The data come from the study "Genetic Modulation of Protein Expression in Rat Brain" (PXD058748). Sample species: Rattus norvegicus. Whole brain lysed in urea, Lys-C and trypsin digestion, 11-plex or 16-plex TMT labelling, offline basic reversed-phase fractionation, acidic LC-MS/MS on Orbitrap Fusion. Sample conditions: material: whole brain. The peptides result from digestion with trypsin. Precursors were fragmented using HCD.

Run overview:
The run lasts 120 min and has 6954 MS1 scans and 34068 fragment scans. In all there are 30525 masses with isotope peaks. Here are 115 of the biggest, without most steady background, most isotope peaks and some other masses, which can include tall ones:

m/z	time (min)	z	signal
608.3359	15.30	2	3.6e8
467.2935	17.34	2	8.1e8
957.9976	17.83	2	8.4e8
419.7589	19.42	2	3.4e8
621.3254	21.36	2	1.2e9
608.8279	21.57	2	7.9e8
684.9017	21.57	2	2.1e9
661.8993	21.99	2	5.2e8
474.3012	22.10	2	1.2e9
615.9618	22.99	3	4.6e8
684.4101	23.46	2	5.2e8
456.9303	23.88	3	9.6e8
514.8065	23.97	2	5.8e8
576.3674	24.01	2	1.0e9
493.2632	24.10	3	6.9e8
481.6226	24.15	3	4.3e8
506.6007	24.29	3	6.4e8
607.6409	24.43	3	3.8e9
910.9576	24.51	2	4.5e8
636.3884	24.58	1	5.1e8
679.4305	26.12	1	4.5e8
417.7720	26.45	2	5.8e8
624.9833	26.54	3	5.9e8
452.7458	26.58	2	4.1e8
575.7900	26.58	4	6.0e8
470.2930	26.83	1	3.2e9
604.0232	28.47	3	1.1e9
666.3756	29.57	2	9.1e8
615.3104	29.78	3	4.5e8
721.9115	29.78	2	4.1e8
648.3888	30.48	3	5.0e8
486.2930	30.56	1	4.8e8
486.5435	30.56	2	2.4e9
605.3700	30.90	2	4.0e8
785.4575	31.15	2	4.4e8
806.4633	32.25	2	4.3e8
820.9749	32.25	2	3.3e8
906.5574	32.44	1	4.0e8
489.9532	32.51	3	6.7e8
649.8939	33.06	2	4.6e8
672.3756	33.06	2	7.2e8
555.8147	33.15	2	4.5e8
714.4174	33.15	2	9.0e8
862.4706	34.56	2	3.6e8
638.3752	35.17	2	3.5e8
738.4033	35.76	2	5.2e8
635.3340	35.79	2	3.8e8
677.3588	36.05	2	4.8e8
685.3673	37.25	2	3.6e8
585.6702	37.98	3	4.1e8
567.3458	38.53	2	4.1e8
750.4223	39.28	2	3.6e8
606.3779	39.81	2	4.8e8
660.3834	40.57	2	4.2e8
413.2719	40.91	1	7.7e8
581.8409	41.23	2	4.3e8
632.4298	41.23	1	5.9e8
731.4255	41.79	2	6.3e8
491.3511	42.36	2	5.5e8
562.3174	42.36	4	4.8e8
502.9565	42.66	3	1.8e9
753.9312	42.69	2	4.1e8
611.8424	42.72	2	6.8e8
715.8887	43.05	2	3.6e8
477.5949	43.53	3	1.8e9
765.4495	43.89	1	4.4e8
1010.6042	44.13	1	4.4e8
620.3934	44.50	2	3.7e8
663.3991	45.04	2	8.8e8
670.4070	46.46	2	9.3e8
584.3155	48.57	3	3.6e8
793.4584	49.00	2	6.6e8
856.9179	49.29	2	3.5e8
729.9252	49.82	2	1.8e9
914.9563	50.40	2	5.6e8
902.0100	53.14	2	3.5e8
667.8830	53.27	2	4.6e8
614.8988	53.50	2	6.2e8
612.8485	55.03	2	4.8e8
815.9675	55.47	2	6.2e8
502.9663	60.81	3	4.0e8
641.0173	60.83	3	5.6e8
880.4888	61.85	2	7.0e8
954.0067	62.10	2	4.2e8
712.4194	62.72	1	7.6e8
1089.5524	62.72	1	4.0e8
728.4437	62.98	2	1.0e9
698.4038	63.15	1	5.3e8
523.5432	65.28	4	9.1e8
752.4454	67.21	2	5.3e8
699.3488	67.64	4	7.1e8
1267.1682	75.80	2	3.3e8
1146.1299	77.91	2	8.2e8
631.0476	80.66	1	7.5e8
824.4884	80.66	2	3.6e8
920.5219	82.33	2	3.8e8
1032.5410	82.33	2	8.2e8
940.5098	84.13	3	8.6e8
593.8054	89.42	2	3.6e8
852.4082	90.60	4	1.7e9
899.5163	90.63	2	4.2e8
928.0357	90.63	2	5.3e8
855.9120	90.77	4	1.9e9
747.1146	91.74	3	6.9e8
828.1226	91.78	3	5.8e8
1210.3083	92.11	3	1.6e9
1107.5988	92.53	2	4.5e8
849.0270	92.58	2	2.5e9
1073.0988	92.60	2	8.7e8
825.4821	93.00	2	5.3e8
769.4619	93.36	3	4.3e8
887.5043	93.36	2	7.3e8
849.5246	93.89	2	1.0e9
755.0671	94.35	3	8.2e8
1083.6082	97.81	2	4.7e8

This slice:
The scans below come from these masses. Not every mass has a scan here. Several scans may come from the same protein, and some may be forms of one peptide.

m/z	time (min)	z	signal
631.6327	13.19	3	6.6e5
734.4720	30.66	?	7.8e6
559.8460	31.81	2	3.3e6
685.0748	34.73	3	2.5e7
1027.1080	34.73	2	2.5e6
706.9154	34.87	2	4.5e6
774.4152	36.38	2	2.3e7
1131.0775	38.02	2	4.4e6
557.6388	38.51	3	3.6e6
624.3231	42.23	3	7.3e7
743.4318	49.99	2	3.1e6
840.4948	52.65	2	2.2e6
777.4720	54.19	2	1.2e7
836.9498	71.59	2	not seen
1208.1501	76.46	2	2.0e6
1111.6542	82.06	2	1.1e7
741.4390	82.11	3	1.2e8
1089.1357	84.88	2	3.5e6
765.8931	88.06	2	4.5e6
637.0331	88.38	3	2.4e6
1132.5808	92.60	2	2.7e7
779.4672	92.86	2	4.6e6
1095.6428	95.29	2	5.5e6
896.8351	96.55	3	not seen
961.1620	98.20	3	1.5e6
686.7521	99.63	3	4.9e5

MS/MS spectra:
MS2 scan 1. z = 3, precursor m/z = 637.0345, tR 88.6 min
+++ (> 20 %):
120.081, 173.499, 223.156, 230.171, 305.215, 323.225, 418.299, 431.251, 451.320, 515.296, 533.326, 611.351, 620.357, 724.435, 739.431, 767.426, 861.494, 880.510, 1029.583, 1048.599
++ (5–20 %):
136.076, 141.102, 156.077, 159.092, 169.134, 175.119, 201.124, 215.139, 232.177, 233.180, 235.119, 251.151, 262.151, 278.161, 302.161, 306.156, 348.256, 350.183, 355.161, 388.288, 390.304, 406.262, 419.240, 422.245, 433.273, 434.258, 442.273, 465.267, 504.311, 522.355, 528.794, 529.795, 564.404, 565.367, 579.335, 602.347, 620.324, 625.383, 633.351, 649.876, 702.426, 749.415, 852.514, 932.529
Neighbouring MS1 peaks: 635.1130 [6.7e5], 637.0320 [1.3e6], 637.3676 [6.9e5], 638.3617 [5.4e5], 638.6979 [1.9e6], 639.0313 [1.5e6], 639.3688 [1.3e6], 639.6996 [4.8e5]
Marked peaks: Imm-F = 120.08, HL-CO internal = 223.16, HL internal = 251.15, intact tag = 305.22, PAH internal = 306.16, a1 = 390.30, b1 = 418.30, LPAH internal = 419.24, y4++ = 431.25, y1 = 451.32, y6++ = 515.30, b2 = 533.33, b3-H2O = 602.35, y2 = 611.35, b3 = 620.36, b9++ = 649.88, y3 = 724.44, a4 = 739.43, b4-H2O = 749.42, b4 = 767.43, a5 = 852.51, y4 = 861.49, b5 = 880.51, y5 = 932.53, y6 = 1029.58, b7 = 1048.60
Sequence: [TMTpro]-LDSFLPAHLC[Carbamidomethyl]K[TMTpro], probability 0.99
From: FERM domain-containing protein 8 (Frmd8, Q5U2R3)

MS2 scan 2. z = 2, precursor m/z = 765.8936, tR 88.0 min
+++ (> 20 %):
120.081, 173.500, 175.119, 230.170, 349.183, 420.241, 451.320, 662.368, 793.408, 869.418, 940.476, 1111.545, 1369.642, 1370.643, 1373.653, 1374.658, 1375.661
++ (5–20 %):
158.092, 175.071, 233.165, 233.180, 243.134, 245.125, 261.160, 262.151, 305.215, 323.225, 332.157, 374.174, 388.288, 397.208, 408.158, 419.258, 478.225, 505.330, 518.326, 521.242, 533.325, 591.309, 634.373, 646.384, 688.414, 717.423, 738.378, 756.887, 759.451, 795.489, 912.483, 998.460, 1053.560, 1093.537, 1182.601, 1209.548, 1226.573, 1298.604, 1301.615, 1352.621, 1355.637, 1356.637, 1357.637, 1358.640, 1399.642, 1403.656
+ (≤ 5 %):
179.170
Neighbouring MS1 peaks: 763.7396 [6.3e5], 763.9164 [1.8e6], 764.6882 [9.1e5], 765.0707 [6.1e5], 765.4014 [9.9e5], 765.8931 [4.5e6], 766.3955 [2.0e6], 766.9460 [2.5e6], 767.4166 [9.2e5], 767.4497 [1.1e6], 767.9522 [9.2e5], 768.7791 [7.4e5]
Marked peaks: Imm-F = 120.08, y1-NH3 = 158.09, SS internal = 175.07, y1 = 175.12, FL-CO internal = 233.17, IE internal = 243.13, y2-NH3 = 245.13, FL internal = 261.16, y2 = 262.15, intact tag = 305.22, y3-NH3 = 332.16, y3 = 349.18, IEM internal = 374.17, EMF internal = 408.16, b1 = 420.24, y4 = 478.23, a2 = 505.33, IEMF internal = 521.24, b2 = 533.33, y5 = 591.31, a3 = 634.37, b3 = 662.37, y6 = 738.38, p-H2O++ = 756.89, b4 = 793.41, y7 = 869.42, a5 = 912.48, b5 = 940.48, y8 = 998.46, b6 = 1053.56, y9-H2O = 1093.54, y9 = 1111.55, b7 = 1182.60
Sequence: [TMTpro]-DIEMFLESSR, probability 0.99
From: Striatin-interacting protein 1 (Strip1, G3V8E2)

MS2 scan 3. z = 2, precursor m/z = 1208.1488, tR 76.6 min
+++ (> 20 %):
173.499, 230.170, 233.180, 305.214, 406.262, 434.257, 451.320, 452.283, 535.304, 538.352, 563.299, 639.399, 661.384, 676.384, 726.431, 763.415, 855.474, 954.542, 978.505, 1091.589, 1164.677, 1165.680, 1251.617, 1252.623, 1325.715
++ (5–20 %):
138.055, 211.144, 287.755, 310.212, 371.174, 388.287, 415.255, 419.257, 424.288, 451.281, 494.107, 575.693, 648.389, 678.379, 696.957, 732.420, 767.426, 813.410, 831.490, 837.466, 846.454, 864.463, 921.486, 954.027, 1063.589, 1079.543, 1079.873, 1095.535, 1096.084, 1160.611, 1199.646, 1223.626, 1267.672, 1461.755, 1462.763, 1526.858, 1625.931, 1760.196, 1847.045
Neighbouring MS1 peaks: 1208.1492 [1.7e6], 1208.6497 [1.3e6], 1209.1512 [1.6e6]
Marked peaks: PL internal = 211.14, intact tag = 305.21, PLV internal = 310.21, LC[Carbamidomethyl]P internal = 371.17, a1 = 406.26, b1 = 434.26, y1 = 451.32, a2 = 535.30, y2 = 538.35, b2 = 563.30, y3 = 639.40, a3 = 648.39, b3 = 676.38, y4 = 726.43, b4 = 763.42, y5-H2O = 837.47, b5-H2O = 846.45, y5 = 855.47, b5 = 864.46, b6 = 921.49, y6 = 954.54, b7 = 978.51, a8 = 1063.59, b8 = 1091.59, y8 = 1164.68, y8 M+1 = 1165.68, p-NH3++ = 1199.65, a9 = 1223.63, b9 = 1251.62, b9 M+1 = 1252.62, b11 = 1461.76
Sequence: [TMTpro]-EELSTGGLC[Carbamidomethyl]PLVESTSK[TMTpro], probability 0.99
From: CRACD like (Cracdl, A0A8I6AQQ3)

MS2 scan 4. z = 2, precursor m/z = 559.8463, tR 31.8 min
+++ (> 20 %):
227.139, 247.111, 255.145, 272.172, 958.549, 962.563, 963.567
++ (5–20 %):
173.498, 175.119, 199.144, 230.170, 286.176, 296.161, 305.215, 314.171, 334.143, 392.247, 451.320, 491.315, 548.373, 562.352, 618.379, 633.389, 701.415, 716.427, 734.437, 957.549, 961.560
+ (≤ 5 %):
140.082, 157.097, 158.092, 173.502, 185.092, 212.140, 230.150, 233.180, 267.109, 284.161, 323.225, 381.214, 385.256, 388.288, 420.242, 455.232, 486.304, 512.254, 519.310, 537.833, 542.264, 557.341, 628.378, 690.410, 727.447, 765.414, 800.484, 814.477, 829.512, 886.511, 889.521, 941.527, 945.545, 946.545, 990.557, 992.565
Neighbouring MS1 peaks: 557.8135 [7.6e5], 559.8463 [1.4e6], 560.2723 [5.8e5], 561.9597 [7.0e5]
Marked peaks: y1-NH3 = 158.09, y1 = 175.12, y2-NH3 = 255.15, y2 = 272.17, ATI internal = 286.18, intact tag = 305.22, y3 = 385.26, b1 = 392.25, y4 = 486.30, b2 = 491.32, y5 = 557.34, b3 = 562.35, y6 = 628.38, b4 = 633.39, b5-H2O = 716.43, y7 = 727.45, b5 = 734.44, b6-H2O = 829.51
Sequence: [TMTpro]-SVAATIPR, probability 0.99
From: GRB2-associated-binding protein 2 (Gab2, Q9EQH1)

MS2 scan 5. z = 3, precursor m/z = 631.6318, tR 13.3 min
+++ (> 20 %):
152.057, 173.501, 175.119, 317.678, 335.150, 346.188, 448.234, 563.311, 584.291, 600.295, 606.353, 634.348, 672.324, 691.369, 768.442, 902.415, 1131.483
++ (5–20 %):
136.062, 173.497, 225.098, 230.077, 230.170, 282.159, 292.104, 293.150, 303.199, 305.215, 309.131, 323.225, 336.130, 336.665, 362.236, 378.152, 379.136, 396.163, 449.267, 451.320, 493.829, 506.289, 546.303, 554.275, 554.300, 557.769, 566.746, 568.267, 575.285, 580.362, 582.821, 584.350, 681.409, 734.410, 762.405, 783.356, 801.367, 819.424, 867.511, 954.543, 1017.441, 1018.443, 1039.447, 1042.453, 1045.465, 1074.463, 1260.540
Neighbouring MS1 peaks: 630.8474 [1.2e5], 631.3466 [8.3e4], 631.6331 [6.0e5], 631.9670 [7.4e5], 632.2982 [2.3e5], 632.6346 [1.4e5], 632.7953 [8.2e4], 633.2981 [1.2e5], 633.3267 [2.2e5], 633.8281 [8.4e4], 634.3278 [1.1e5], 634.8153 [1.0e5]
Marked peaks: y1 = 175.12, SH internal = 225.10, GGD internal = 230.08, y4++ = 293.15, intact tag = 305.22, y2 = 335.15, y5++ = 336.67, b1 = 362.24, y3 = 448.23, b2 = 449.27, b3 = 506.29, b4 = 563.31, y4-NH3 = 568.27, a5 = 606.35, b5 = 634.35, y5 = 672.32, b6 = 691.37, a7 = 734.41, b7 = 762.41, y6-H2O = 783.36, y6 = 801.37, b8 = 819.42, y7 = 902.42, y8 = 1017.44, y8 M+1 = 1018.44, y9 = 1074.46, y10 = 1131.48
Sequence: [TMTpro]-GSGGAGAGGDTESHLC[Carbamidomethyl]R, probability 0.99
From: RCG59964, isoform CRA_b (rCG_59964, A6HSW9)

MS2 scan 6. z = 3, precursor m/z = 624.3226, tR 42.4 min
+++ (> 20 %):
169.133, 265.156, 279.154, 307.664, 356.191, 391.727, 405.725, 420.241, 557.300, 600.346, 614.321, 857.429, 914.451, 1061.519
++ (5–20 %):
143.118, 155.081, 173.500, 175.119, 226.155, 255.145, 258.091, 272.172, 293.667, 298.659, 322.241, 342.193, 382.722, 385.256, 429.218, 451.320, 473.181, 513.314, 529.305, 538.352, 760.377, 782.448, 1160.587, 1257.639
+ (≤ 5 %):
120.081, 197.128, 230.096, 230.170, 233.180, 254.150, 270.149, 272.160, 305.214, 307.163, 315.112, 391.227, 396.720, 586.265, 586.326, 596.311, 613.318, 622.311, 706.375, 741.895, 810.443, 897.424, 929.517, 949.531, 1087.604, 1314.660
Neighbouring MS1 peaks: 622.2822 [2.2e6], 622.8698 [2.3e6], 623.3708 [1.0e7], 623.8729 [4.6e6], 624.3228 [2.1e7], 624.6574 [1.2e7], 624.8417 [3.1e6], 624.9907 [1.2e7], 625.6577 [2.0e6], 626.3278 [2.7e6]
Marked peaks: Imm-F = 120.08, GP internal = 155.08, PV-CO internal = 169.13, y1 = 175.12, PV internal = 197.13, PC[Carbamidomethyl]-CO internal = 230.10, GPV internal = 254.15, y2-NH3 = 255.15, PC[Carbamidomethyl] internal = 258.09, b2-H2O++ = 270.15, y2 = 272.17, b2++ = 279.15, b3-H2O++ = 298.66, intact tag = 305.21, b3++ = 307.66, GPC[Carbamidomethyl] internal = 315.11, b4++ = 356.19, y3 = 385.26, b5-H2O++ = 396.72, b5++ = 405.73, b1 = 420.24, y7++ = 429.22, PC[Carbamidomethyl]SQ internal = 473.18, y4 = 513.31, a2 = 529.31, b2 = 557.30, PC[Carbamidomethyl]SQL internal = 586.27, a3 = 586.33, b3-H2O = 596.31, y5 = 600.35, b3 = 614.32, y6 = 760.38, a5 = 782.45, b5 = 810.44, y7 = 857.43, y8-NH3 = 897.42, y8 = 914.45, y9 = 1061.52, y10 = 1160.59, y11 = 1257.64, y12 = 1314.66
Sequence: [TMTpro]-DHGPVFGPC[Carbamidomethyl]SQLPR, probability 0.99
From: Retinaldehyde-binding protein 1 (Rlbp1, A6JC48)

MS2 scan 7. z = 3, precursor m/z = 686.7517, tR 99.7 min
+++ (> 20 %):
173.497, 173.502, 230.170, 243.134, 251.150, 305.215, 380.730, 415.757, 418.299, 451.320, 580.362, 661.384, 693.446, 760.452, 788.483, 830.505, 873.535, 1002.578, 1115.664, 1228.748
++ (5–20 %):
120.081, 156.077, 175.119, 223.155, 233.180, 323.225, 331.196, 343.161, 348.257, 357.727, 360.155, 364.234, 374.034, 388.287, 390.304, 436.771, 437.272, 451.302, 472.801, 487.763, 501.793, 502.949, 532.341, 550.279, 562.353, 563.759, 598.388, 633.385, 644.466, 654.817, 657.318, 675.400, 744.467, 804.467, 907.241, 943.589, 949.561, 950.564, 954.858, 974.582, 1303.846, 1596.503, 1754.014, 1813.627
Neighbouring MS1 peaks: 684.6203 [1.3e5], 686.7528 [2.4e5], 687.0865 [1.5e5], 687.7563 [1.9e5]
Marked peaks: LH-CO internal = 223.16, LE internal = 243.13, LH internal = 251.15, intact tag = 305.22, NEV internal = 343.16, LLH internal = 364.23, a1 = 390.30, y4++ = 415.76, b1 = 418.30, y1 = 451.32, b2 = 532.34, y2-H2O = 562.35, y2 = 580.36, a3 = 633.39, b3 = 661.38, y3 = 693.45, b4 = 760.45, b11++ = 804.47, y4 = 830.51, b5 = 873.54, y5 = 943.59, a6 = 974.58, b6 = 1002.58, b7 = 1115.66, b8 = 1228.75
Sequence: [TMTpro]-INEVLELLHLEK[TMTpro], probability 0.99
From: ATP-binding cassette, subfamily G (WHITE), member 3-like 3 (Abcg3l2, A0A0G2JTZ9)

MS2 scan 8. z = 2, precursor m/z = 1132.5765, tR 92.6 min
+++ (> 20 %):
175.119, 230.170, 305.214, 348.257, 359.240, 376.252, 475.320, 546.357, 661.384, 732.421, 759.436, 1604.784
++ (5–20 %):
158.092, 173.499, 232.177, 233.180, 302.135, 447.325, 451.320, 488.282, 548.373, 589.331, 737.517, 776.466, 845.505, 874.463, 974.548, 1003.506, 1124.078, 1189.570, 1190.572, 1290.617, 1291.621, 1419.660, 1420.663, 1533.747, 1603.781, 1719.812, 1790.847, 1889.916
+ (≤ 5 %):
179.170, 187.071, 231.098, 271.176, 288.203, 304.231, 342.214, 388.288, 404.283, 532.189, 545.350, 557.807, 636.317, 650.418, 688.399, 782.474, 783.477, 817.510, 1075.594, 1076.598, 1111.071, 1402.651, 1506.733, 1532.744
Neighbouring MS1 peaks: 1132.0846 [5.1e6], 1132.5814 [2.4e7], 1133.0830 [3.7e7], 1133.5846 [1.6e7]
Marked peaks: y1-NH3 = 158.09, y1 = 175.12, AD internal = 187.07, ET internal = 231.10, y2-NH3 = 271.18, y2 = 288.20, TEA internal = 302.14, intact tag = 305.21, y3-NH3 = 342.21, a1 = 348.26, y3 = 359.24, b1 = 376.25, a2 = 447.33, b2 = 475.32, y4 = 488.28, b3 = 546.36, y5 = 589.33, b4 = 661.38, y6 = 688.40, b5 = 732.42, y7 = 759.44, a6 = 817.51, b6 = 845.51, y8 = 874.46, b7 = 974.55, y9 = 1003.51, b8 = 1075.59, b8 M+1 = 1076.60, p-NH3++ = 1124.08, y11 = 1189.57, y11 M+1 = 1190.57, y12 = 1290.62, y12 M+1 = 1291.62, y13 = 1419.66, y14 = 1532.74, y15 = 1603.78
Sequence: [TMTpro]-AVADALETGEEDAVTEALR, probability 0.99
From: Chaperone Ric-8A (Ric8a, Q80ZG1)

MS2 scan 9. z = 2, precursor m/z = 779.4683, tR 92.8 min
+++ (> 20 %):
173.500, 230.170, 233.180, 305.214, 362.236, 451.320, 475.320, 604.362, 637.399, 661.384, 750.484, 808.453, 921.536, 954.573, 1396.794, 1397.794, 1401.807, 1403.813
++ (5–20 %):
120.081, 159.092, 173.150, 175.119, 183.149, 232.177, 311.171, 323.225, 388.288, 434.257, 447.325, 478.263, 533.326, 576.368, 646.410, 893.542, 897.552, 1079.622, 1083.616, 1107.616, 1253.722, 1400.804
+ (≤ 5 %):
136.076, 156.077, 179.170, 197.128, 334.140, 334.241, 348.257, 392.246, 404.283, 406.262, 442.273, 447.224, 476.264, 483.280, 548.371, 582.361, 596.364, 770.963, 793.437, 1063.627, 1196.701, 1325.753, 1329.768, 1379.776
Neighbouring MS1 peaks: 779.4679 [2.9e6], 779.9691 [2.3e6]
Marked peaks: Imm-F = 120.08, Imm-W = 159.09, intact tag = 305.21, EGF internal = 334.14, a1 = 334.24, b1 = 362.24, LEGF internal = 447.22, a2 = 447.33, y1 = 451.32, b2 = 475.32, a3 = 576.37, b3 = 604.36, y2 = 637.40, b4 = 661.38, y3 = 750.48, b5 = 808.45, a6 = 893.54, y4 = 897.55, b6 = 921.54, y5 = 954.57, a7 = 1079.62, y6 = 1083.62, b7 = 1107.62, y7 = 1196.70
Sequence: [TMTpro]-GLEGFLWK[TMTpro], probability 0.99
From: Nidogen-1 (Nid1, P08460)

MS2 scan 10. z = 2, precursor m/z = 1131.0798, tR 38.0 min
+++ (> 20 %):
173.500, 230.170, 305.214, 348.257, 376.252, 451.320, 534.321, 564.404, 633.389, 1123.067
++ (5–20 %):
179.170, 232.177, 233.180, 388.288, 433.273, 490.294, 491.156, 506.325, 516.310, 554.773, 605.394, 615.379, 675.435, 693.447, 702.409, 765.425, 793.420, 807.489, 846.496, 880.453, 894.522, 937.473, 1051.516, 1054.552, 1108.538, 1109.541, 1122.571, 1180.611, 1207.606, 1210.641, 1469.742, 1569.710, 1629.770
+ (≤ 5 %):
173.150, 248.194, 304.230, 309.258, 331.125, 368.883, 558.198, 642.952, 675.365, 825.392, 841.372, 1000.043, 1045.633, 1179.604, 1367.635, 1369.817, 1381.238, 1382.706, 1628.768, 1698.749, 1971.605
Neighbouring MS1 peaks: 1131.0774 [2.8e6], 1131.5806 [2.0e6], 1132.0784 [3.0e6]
Marked peaks: intact tag = 305.21, SNE internal = 331.13, a1 = 348.26, b1 = 376.25, b2 = 433.27, y1 = 451.32, C[Carbamidomethyl]SNE internal = 491.16, a3 = 506.33, b3-H2O = 516.31, b3 = 534.32, y2 = 564.40, a4 = 605.39, b4-H2O = 615.38, b4 = 633.39, y3-H2O = 675.44, y3 = 693.45, a5 = 765.43, b5 = 793.42, y4 = 807.49, b6 = 880.45, y5 = 894.52, b7 = 937.47, b8 = 1051.52, y6 = 1054.55, b9 = 1108.54, b9 M+1 = 1109.54, p-NH3++ = 1122.57, p-NH3++ M+1 = 1123.07, a10 = 1179.60, b10 = 1207.61, y8 = 1210.64, b11 = 1367.64, y12 = 1628.77, y12 M+1 = 1629.77
Sequence: [TMTpro]-AGTVC[Carbamidomethyl]SGNGVC[Carbamidomethyl]SNELK[TMTpro], probability 0.99
From: ADAM metallopeptidase domain 22 (Adam22, A0A8I5Y6E8)

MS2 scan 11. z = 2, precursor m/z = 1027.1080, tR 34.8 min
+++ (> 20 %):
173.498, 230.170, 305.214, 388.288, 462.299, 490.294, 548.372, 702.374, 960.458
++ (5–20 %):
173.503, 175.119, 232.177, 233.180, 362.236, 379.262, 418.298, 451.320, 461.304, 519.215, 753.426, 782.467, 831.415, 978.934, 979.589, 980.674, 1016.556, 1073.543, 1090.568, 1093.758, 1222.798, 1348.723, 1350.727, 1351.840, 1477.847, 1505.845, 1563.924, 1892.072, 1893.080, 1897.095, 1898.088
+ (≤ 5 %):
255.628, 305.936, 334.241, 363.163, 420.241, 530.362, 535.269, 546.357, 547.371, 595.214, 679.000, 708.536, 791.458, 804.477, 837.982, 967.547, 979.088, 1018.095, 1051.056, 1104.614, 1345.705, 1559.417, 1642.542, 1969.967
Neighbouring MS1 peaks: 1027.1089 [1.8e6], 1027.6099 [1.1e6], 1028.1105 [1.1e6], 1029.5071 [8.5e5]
Marked peaks: intact tag = 305.21, a1 = 334.24, b1 = 362.24, y1 = 451.32, a2 = 462.30, b2 = 490.29, y2-H2O = 530.36, y2 = 548.37, b4 = 702.37, b8++ = 753.43, y8++ = 782.47, EELK[TMTpro] internal = 804.48, b5 = 831.42, y9-NH3++ = 837.98, b6 = 960.46, y3 = 980.67, PDEELK[TMTpro] internal = 1016.56, p-H2O++ = 1018.10, b7 = 1073.54, y4 = 1093.76, y5 = 1222.80, y6 = 1351.84, a8 = 1477.85, b8 = 1505.85, y8 = 1563.92
Sequence: [TMTpro]-GQPDEELK[TMTpro]PK[TMTpro], probability 0.99
From: Tyrosine--tRNA ligase, cytoplasmic (Yars1, Q4KM49)

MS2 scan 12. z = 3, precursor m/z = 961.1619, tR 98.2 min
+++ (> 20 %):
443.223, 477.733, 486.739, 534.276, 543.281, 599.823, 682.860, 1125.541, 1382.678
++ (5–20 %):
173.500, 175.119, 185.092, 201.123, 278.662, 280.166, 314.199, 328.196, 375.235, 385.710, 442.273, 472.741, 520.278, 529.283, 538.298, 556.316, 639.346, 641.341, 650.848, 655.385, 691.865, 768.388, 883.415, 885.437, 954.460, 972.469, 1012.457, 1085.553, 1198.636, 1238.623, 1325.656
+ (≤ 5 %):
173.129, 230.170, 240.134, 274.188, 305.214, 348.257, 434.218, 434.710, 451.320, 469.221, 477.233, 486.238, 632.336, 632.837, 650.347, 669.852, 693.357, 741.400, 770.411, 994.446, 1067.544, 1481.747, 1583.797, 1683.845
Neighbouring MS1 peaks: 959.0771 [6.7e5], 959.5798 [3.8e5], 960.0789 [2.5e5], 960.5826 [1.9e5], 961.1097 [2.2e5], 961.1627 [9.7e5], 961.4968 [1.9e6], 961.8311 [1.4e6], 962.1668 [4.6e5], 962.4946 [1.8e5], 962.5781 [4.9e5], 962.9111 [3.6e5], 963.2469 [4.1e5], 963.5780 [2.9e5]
Marked peaks: SL-CO internal = 173.13, y1 = 175.12, SL internal = 201.12, y2 = 274.19, b2++ = 278.66, intact tag = 305.21, b3++ = 328.20, y3 = 375.24, b4++ = 385.71, b5-H2O++ = 434.22, b5-NH3++ = 434.71, b1 = 442.27, b5++ = 443.22, b6-H2O++ = 477.73, b6++ = 486.74, b7-H2O++ = 534.28, y4 = 538.30, b7++ = 543.28, b2 = 556.32, b8++ = 599.82, y5 = 639.35, b9-H2O++ = 641.34, b9++ = 650.35, b9++ M+1 = 650.85, b3 = 655.39, b10-H2O++ = 691.87, b11-H2O++ = 741.40, y6 = 768.39, b4 = 770.41, y7 = 883.42, b5 = 885.44, b6-H2O = 954.46, b6 = 972.47, y8-H2O = 994.45, y8 = 1012.46, b7-H2O = 1067.54, b7 = 1085.55, y9 = 1125.54, b8 = 1198.64, y10 = 1238.62, y11 = 1325.66, y12 = 1382.68, y13 = 1481.75, y15 = 1683.85
Sequence: [TMTpro]-HNVDDSLLTTVGSLLEDETYTVR, probability 0.99
From: Receptor-type tyrosine-protein phosphatase S (Ptprs, Q64605)

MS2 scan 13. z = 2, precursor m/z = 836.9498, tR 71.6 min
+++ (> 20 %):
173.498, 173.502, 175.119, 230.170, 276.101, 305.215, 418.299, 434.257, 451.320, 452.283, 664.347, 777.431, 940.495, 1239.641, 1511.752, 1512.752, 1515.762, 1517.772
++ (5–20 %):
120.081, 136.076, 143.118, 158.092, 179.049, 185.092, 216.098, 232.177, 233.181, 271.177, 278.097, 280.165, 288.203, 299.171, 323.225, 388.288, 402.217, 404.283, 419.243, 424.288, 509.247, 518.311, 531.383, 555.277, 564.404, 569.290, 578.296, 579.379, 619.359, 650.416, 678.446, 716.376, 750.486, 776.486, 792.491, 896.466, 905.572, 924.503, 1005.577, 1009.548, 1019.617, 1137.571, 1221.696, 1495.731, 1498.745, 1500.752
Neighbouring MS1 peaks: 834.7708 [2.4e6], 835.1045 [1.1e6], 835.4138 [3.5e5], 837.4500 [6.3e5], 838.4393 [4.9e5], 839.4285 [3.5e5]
Marked peaks: Imm-Y = 136.08, y1-NH3 = 158.09, y1 = 175.12, y2-NH3 = 271.18, y2 = 288.20, intact tag = 305.22, y3-NH3 = 402.22, y3 = 419.24, b1 = 434.26, y4 = 518.31, y5 = 619.36, b3 = 664.35, y6-NH3 = 716.38, b4 = 777.43, y7 = 896.47, b5 = 940.50, y8 = 1009.55, b7-H2O = 1137.57, y10 = 1239.64
Sequence: [TMTpro]-ETELYNTVMLR, probability 0.99
From: Activin receptor type-1 (Acvr1, P80201)

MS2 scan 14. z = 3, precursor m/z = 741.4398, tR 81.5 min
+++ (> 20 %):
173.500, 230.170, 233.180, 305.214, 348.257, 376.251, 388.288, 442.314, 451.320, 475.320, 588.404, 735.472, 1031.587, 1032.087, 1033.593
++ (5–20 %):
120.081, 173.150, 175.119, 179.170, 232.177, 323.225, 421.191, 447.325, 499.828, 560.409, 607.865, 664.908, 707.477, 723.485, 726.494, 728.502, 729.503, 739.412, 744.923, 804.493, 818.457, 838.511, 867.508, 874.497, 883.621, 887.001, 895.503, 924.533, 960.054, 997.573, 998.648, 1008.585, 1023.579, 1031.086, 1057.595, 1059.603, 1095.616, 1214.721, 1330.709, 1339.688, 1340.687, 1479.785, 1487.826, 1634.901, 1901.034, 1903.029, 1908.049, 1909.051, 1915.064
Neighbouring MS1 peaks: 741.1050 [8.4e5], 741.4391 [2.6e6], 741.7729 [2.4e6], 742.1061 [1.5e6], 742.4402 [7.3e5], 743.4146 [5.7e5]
Marked peaks: Imm-F = 120.08, intact tag = 305.21, a1 = 348.26, b1 = 376.25, LFC[Carbamidomethyl] internal = 421.19, y2++ = 442.31, a2 = 447.33, y1 = 451.32, b2 = 475.32, y3++ = 499.83, a3 = 560.41, b3 = 588.40, y5++ = 607.87, a4 = 707.48, b4 = 735.47, a5 = 867.51, y9++ = 874.50, y2 = 883.62, b5 = 895.50, y3 = 998.65, b6 = 1008.59, b7 = 1095.62, y5 = 1214.72, b9 = 1339.69, b9 M+1 = 1340.69, y7 = 1487.83, y8 = 1634.90
Sequence: [TMTpro]-AVLFC[Carbamidomethyl]LSEDK[TMTpro]K[TMTpro], probability 0.99
From: Cofilin-1 (Cfl1, P45592)

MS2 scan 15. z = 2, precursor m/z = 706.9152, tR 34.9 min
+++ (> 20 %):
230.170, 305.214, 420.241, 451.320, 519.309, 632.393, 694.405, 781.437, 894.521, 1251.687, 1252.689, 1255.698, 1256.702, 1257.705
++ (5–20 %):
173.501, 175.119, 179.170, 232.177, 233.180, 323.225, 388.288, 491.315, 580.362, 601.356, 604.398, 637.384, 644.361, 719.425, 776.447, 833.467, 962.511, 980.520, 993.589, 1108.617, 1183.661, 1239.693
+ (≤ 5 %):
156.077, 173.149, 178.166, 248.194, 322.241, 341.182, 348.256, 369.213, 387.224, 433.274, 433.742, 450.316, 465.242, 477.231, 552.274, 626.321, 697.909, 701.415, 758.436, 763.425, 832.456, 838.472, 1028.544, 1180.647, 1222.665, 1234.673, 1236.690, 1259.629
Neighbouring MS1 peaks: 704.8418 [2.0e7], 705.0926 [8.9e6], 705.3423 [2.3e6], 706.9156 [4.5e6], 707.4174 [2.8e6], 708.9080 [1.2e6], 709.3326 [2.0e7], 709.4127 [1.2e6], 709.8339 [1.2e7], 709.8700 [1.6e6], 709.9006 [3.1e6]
Marked peaks: intact tag = 305.21, b1 = 420.24, y1 = 451.32, a2 = 491.32, b2 = 519.31, y2 = 580.36, a3 = 604.40, b3 = 632.39, y3 = 637.38, y4 = 694.41, p-H2O++ = 697.91, b4-H2O = 701.42, b4 = 719.43, b5-H2O = 758.44, y5-H2O = 763.43, b5 = 776.45, y5 = 781.44, b6 = 833.47, y6 = 894.52, b7 = 962.51, y7 = 993.59
Sequence: [TMTpro]-DVLSGGEK[TMTpro], probability 0.99
From: ATP-binding cassette sub-family D member 2 (Abcd2, Q9QY44) (or a close relative)

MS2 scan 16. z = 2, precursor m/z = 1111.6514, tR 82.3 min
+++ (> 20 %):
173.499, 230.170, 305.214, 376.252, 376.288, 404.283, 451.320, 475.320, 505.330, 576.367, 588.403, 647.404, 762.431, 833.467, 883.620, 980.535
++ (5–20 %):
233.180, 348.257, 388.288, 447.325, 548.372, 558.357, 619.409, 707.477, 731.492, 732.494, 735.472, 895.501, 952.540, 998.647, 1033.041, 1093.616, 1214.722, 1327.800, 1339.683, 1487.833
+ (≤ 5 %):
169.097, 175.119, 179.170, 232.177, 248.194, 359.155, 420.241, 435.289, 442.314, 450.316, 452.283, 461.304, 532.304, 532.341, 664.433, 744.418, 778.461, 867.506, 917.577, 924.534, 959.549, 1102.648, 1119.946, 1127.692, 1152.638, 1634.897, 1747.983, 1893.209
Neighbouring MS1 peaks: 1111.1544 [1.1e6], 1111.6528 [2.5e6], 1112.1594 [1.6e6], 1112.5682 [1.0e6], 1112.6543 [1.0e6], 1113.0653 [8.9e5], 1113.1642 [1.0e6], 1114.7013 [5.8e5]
The same neutral mass as scan 14, in a different charge state. The peaks in common include that scan's b5, b9, y1, y2, y3, y5, y7 and y8.
Marked peaks: intact tag = 305.21, a1 = 348.26, b1 = 376.25, a2 = 447.33, y1 = 451.32, b2 = 475.32, b3 = 588.40, a4 = 707.48, b4 = 735.47, y7++ = 744.42, a5 = 867.51, y2 = 883.62, b5 = 895.50, y3 = 998.65, p-H2O++ = 1102.65, y4 = 1127.69, y5 = 1214.72, y6 = 1327.80, b9 = 1339.68, y7 = 1487.83, y8 = 1634.90, y9 = 1747.98
Sequence: [TMTpro]-AVLFC[Carbamidomethyl]LSEDK[TMTpro]K[TMTpro], probability 0.99
From: Cofilin-1 (Cfl1, P45592)

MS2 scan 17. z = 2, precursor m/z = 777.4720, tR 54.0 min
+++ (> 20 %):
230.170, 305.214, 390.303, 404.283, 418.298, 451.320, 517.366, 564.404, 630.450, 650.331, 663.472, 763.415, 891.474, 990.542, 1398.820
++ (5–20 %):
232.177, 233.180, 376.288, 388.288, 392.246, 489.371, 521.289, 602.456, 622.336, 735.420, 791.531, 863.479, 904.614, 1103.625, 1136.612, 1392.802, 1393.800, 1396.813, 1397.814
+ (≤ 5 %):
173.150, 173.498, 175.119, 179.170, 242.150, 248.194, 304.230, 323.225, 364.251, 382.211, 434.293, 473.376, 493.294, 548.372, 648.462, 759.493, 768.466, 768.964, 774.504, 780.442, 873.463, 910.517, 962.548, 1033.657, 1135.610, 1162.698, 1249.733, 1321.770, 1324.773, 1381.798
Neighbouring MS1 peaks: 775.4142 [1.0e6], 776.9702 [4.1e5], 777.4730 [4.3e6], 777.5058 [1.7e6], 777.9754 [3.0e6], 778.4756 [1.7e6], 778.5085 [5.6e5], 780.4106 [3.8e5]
Marked peaks: intact tag = 305.21, a1 = 364.25, b1 = 392.25, y1-NH3 = 434.29, y1 = 451.32, a2 = 493.29, b2 = 521.29, y2 = 564.40, a3 = 622.34, b3 = 650.33, y3 = 663.47, a4 = 735.42, b4 = 763.42, p-H2O++ = 768.47, p-NH3++ = 768.96, y4-NH3 = 774.50, y4 = 791.53, a5 = 863.48, b5-H2O = 873.46, b5 = 891.47, y5 = 904.61, a6 = 962.55, b6 = 990.54, y6 = 1033.66, b7 = 1103.63, y7 = 1162.70
Sequence: [TMTpro]-SEELQVIK[TMTpro], probability 0.99
From: von Willebrand factor A domain-containing protein 8 (Vwa8, A0A0G2K3W1)

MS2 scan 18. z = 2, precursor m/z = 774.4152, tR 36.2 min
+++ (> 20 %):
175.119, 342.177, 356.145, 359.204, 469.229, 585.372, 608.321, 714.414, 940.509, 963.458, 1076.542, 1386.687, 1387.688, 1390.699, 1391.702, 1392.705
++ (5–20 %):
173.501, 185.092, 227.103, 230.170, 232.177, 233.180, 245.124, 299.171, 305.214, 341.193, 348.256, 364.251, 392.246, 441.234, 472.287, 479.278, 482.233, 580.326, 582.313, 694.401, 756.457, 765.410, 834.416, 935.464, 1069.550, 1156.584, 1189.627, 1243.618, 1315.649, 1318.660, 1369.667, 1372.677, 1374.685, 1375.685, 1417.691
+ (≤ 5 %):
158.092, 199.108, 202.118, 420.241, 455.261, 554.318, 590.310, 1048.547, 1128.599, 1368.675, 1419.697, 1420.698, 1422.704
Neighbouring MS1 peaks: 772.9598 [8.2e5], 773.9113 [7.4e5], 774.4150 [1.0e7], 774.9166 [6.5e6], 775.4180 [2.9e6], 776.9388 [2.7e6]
Marked peaks: y1-NH3 = 158.09, y1 = 175.12, PS internal = 185.09, EP-CO internal = 199.11, EP internal = 227.10, y2-NH3 = 245.12, intact tag = 305.21, y3-H2O = 341.19, y3-NH3 = 342.18, EPE internal = 356.15, y3 = 359.20, a1 = 364.25, b1 = 392.25, y4-NH3 = 455.26, PEEI internal = 469.23, y4 = 472.29, b2 = 479.28, a3 = 580.33, PEEII internal = 582.31, y5 = 585.37, b3-H2O = 590.31, b3 = 608.32, y6 = 714.41, p-H2O++ = 765.41, b5 = 834.42, a6 = 935.46, y8 = 940.51, b6 = 963.46, a7 = 1048.55, y9 = 1069.55, b7 = 1076.54, y10 = 1156.58, b8 = 1189.63
Sequence: [TMTpro]-SSEPEEIIPSR, probability 0.99
From: Tyrosine--tRNA ligase, cytoplasmic (Yars1, Q4KM49)

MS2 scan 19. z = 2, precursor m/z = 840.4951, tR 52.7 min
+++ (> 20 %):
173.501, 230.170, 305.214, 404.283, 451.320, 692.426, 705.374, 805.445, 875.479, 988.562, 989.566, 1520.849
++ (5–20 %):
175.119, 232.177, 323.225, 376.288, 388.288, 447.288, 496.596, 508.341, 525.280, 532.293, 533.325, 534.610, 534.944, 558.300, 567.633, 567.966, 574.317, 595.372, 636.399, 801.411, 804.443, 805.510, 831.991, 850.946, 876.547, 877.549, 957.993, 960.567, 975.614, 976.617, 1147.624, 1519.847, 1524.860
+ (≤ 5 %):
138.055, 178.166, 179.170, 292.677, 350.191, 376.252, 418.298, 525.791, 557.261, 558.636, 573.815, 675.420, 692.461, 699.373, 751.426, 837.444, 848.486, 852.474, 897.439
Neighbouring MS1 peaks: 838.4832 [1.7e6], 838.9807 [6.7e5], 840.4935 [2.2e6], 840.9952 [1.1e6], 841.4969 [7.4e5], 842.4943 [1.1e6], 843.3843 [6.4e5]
Marked peaks: intact tag = 305.21, a1 = 376.29, b1 = 404.28, y1 = 451.32, y2 = 508.34, b2 = 533.33, y3 = 595.37, y4 = 692.43, b4 = 705.37, b5 = 804.44, y5 = 805.51, b6 = 875.48, y6 = 876.55, y6 M+1 = 877.55, a7 = 960.57, y7 = 975.61, y7 M+1 = 976.62, b7 = 988.56
Sequence: [TMTpro]-VEGDVALPSGK[TMTpro], probability 0.99
From: AHNAK nucleoprotein 2 (Ahnak2, A0A8I6AAE1)

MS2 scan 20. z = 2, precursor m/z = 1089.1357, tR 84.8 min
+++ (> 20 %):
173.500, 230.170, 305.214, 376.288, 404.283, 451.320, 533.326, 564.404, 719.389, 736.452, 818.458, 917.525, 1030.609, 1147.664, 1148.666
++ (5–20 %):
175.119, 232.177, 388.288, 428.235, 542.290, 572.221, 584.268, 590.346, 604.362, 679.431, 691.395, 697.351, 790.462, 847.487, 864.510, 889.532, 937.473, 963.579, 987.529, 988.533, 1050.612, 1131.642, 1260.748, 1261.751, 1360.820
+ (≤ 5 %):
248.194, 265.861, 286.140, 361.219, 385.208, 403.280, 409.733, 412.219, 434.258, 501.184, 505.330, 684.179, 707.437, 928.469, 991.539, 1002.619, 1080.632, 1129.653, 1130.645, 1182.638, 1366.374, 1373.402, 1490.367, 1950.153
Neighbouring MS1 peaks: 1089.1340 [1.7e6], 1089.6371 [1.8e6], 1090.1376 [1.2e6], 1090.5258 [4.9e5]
Marked peaks: GEV internal = 286.14, intact tag = 305.21, a1 = 376.29, GEVV internal = 385.21, b1 = 404.28, PSVQ internal = 412.22, y1 = 451.32, a2 = 505.33, b2 = 533.33, y2 = 564.40, PSVQGD internal = 584.27, b3 = 590.35, y3 = 679.43, a4 = 691.40, b4 = 719.39, y4 = 736.45, a5 = 790.46, b5 = 818.46, y5-NH3 = 847.49, y5 = 864.51, a6 = 889.53, b6 = 917.53, y6 = 963.58, a7 = 1002.62, b7 = 1030.61, y7 = 1050.61, p-NH3++ = 1080.63, y8-H2O = 1129.65, y8-NH3 = 1130.65, y8-NH3 M+1 = 1131.64, y8 = 1147.66, y8 M+1 = 1148.67, y9 = 1260.75
Sequence: [TMTpro]-VEGEVVLPSVQGDLK[TMTpro], probability 0.99
From: AHNAK nucleoprotein 2 (Ahnak2, A0A8I6AAE1)

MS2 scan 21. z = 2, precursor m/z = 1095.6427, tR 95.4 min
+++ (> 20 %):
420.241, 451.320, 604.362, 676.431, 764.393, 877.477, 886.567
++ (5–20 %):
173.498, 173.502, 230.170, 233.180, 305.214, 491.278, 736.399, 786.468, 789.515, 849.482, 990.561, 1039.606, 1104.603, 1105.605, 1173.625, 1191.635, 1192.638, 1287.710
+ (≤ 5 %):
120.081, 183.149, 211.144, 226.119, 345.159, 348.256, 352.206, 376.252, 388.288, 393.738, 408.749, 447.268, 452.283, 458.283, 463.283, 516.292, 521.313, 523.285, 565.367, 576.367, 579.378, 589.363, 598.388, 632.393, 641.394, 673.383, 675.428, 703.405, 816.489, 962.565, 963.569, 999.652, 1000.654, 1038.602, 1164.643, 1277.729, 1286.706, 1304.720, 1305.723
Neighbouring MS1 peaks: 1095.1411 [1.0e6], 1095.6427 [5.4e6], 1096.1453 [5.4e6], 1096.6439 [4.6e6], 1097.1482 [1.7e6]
Marked peaks: IP-CO internal = 183.15, IP internal = 211.14, PQ internal = 226.12, intact tag = 305.21, ALC[Carbamidomethyl] internal = 345.16, b1 = 420.24, y1 = 451.32, a2 = 463.28, b2 = 491.28, a3 = 576.37, y2 = 579.38, b3 = 604.36, y3 = 676.43, a4 = 736.40, b4 = 764.39, y4 = 789.52, a5 = 849.48, b5 = 877.48, y5 = 886.57, a6 = 962.57, a6 M+1 = 963.57, b6 = 990.56, y6 = 999.65, y6 M+1 = 1000.65, b7 = 1104.60, b7 M+1 = 1105.61, b8-H2O = 1173.63, b8 = 1191.64, b8 M+1 = 1192.64, b9-H2O = 1286.71, b9-H2O M+1 = 1287.71, b9 = 1304.72, b9 M+1 = 1305.72
Sequence: [TMTpro]-DALC[Carbamidomethyl]LINSIPLPQK[TMTpro], probability 0.99
From: Vacuolar protein sorting 13 homolog C (Vps13c, A0A8I5ZMR7)

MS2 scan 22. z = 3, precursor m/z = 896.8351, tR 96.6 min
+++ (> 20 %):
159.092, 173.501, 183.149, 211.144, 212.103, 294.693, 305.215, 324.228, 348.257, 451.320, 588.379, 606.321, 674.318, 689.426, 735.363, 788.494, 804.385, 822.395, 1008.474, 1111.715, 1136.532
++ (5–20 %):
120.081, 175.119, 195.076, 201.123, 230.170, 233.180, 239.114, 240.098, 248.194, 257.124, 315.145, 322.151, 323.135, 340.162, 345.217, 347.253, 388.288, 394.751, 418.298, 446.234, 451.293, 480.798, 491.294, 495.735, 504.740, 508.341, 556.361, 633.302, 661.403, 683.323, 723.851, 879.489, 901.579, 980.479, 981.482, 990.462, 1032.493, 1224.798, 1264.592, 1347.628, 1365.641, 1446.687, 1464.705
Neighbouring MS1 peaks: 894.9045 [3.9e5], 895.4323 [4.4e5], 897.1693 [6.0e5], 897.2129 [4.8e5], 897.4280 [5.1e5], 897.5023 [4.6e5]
Marked peaks: Imm-W = 159.09, LP-CO internal = 183.15, TV internal = 201.12, LP internal = 211.14, TH internal = 239.11, QQ internal = 257.12, y2++ = 294.69, intact tag = 305.22, WQ internal = 315.15, LPL internal = 324.23, y3++ = 345.22, y4++ = 394.75, y5++ = 451.29, y1 = 451.32, b1 = 491.29, y7++ = 556.36, y2 = 588.38, b2 = 606.32, PLLVTH internal = 661.40, y3 = 689.43, b3 = 735.36, y4 = 788.49, b4-H2O = 804.39, b4 = 822.40, y5 = 901.58, a5 = 980.48, a5 M+1 = 981.48, b5-H2O = 990.46, b5 = 1008.47, y7 = 1111.72, b6 = 1136.53, y8 = 1224.80, b7 = 1264.59, b8-H2O = 1347.63, b8 = 1365.64, b9-H2O = 1446.69, b9 = 1464.71
Sequence: [TMTpro]-WDESWQQTVLPLLVTHK[TMTpro], probability 0.99
From: Chitobiosyldiphosphodolichol beta-mannosyltransferase (Alg1, D4A5S6)

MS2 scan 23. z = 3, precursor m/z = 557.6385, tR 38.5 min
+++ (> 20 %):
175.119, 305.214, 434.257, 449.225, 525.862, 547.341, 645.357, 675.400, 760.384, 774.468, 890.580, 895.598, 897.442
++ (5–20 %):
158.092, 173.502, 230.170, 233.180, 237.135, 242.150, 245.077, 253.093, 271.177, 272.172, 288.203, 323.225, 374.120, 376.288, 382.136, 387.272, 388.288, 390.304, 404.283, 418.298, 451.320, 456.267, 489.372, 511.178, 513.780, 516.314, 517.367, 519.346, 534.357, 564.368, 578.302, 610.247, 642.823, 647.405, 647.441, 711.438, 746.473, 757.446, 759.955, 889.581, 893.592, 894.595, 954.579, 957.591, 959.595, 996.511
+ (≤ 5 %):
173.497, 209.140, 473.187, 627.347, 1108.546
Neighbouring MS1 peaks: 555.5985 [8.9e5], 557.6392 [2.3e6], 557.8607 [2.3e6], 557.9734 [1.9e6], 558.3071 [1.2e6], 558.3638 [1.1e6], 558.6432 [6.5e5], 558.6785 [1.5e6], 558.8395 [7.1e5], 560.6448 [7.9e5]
Marked peaks: y1-NH3 = 158.09, y1 = 175.12, VH-CO internal = 209.14, VH internal = 237.14, LQ internal = 242.15, DE internal = 245.08, HD internal = 253.09, y2-NH3 = 271.18, y2 = 288.20, intact tag = 305.21, DEE internal = 374.12, HDE internal = 382.14, y3 = 387.27, b1 = 434.26, y7++ = 449.23, b5++ = 456.27, DEEV internal = 473.19, HDEE internal = 511.18, b6++ = 513.78, y4 = 516.31, a2 = 519.35, b2 = 547.34, b7++ = 578.30, y5-H2O = 627.35, b8++ = 642.82, y5 = 645.36, a3 = 647.41, b3 = 675.40, a4 = 746.47, b4-NH3 = 757.45, y6 = 760.38, b4 = 774.47, y7 = 897.44, y8 = 996.51
Sequence: [TMTpro]-ELQVHDEEVLR, probability 0.99
From: FERM domain-containing protein 8 (Frmd8, Q5U2R3)

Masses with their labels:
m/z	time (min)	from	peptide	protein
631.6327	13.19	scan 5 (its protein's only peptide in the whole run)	[TMTpro]-GSGGAGAGGDTESHLC[Carbamidomethyl]R	RCG59964, isoform CRA_b (A6HSW9) (rests on one peptide)
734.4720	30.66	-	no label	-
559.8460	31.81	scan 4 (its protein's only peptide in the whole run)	[TMTpro]-SVAATIPR	Gab2 (rests on one peptide)
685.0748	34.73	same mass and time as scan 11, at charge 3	[TMTpro]-GQPDEELK[TMTpro]PK[TMTpro]	Yars1
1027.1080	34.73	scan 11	[TMTpro]-GQPDEELK[TMTpro]PK[TMTpro]	Yars1
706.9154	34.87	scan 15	[TMTpro]-DVLSGGEK[TMTpro]	Abcd2 (or a close relative)
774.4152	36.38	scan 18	[TMTpro]-SSEPEEIIPSR	Yars1
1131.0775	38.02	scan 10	[TMTpro]-AGTVC[Carbamidomethyl]SGNGVC[Carbamidomethyl]SNELK[TMTpro]	Adam22
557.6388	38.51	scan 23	[TMTpro]-ELQVHDEEVLR	Frmd8
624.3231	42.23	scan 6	[TMTpro]-DHGPVFGPC[Carbamidomethyl]SQLPR	Rlbp1
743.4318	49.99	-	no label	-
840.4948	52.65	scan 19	[TMTpro]-VEGDVALPSGK[TMTpro]	Ahnak2
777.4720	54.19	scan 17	[TMTpro]-SEELQVIK[TMTpro]	Vwa8
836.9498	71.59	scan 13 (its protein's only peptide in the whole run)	[TMTpro]-ETELYNTVMLR	Acvr1 (rests on one peptide)
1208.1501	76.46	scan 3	[TMTpro]-EELSTGGLC[Carbamidomethyl]PLVESTSK[TMTpro]	Cracdl
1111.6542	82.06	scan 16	[TMTpro]-AVLFC[Carbamidomethyl]LSEDK[TMTpro]K[TMTpro]	Cfl1
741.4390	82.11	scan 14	[TMTpro]-AVLFC[Carbamidomethyl]LSEDK[TMTpro]K[TMTpro]	Cfl1
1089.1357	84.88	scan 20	[TMTpro]-VEGEVVLPSVQGDLK[TMTpro]	Ahnak2
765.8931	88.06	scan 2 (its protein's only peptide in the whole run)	[TMTpro]-DIEMFLESSR	Strip1 (rests on one peptide)
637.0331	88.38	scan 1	[TMTpro]-LDSFLPAHLC[Carbamidomethyl]K[TMTpro]	Frmd8
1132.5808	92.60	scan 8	[TMTpro]-AVADALETGEEDAVTEALR	Ric8a
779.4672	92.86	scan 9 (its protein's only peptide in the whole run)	[TMTpro]-GLEGFLWK[TMTpro]	Nid1 (rests on one peptide)
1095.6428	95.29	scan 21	[TMTpro]-DALC[Carbamidomethyl]LINSIPLPQK[TMTpro]	Vps13c
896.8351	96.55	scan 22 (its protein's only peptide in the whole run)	[TMTpro]-WDESWQQTVLPLLVTHK[TMTpro]	Alg1 (rests on one peptide)
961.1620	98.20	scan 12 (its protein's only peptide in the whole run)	[TMTpro]-HNVDDSLLTTVGSLLEDETYTVR	Ptprs (rests on one peptide)
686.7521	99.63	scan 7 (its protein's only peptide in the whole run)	[TMTpro]-INEVLELLHLEK[TMTpro]	Abcg3l2 (rests on one peptide)

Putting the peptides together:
- Scans 1 and 23: 2 peptides of FERM domain-containing protein 8 (Frmd8, Q5U2R3). These scans cover residues 136-146 and 197-207 of its 466 residues.
- Scans 11 and 18: 2 peptides of Tyrosine--tRNA ligase, cytoplasmic (Yars1, Q4KM49). These scans cover residues 357-367 and 475-484 of its 528 residues.
- Scans 19 and 20: 2 peptides of AHNAK nucleoprotein 2 (Ahnak2, A0A8I6AAE1). These scans cover residues 92-102 and 432-446 of its 7434 residues.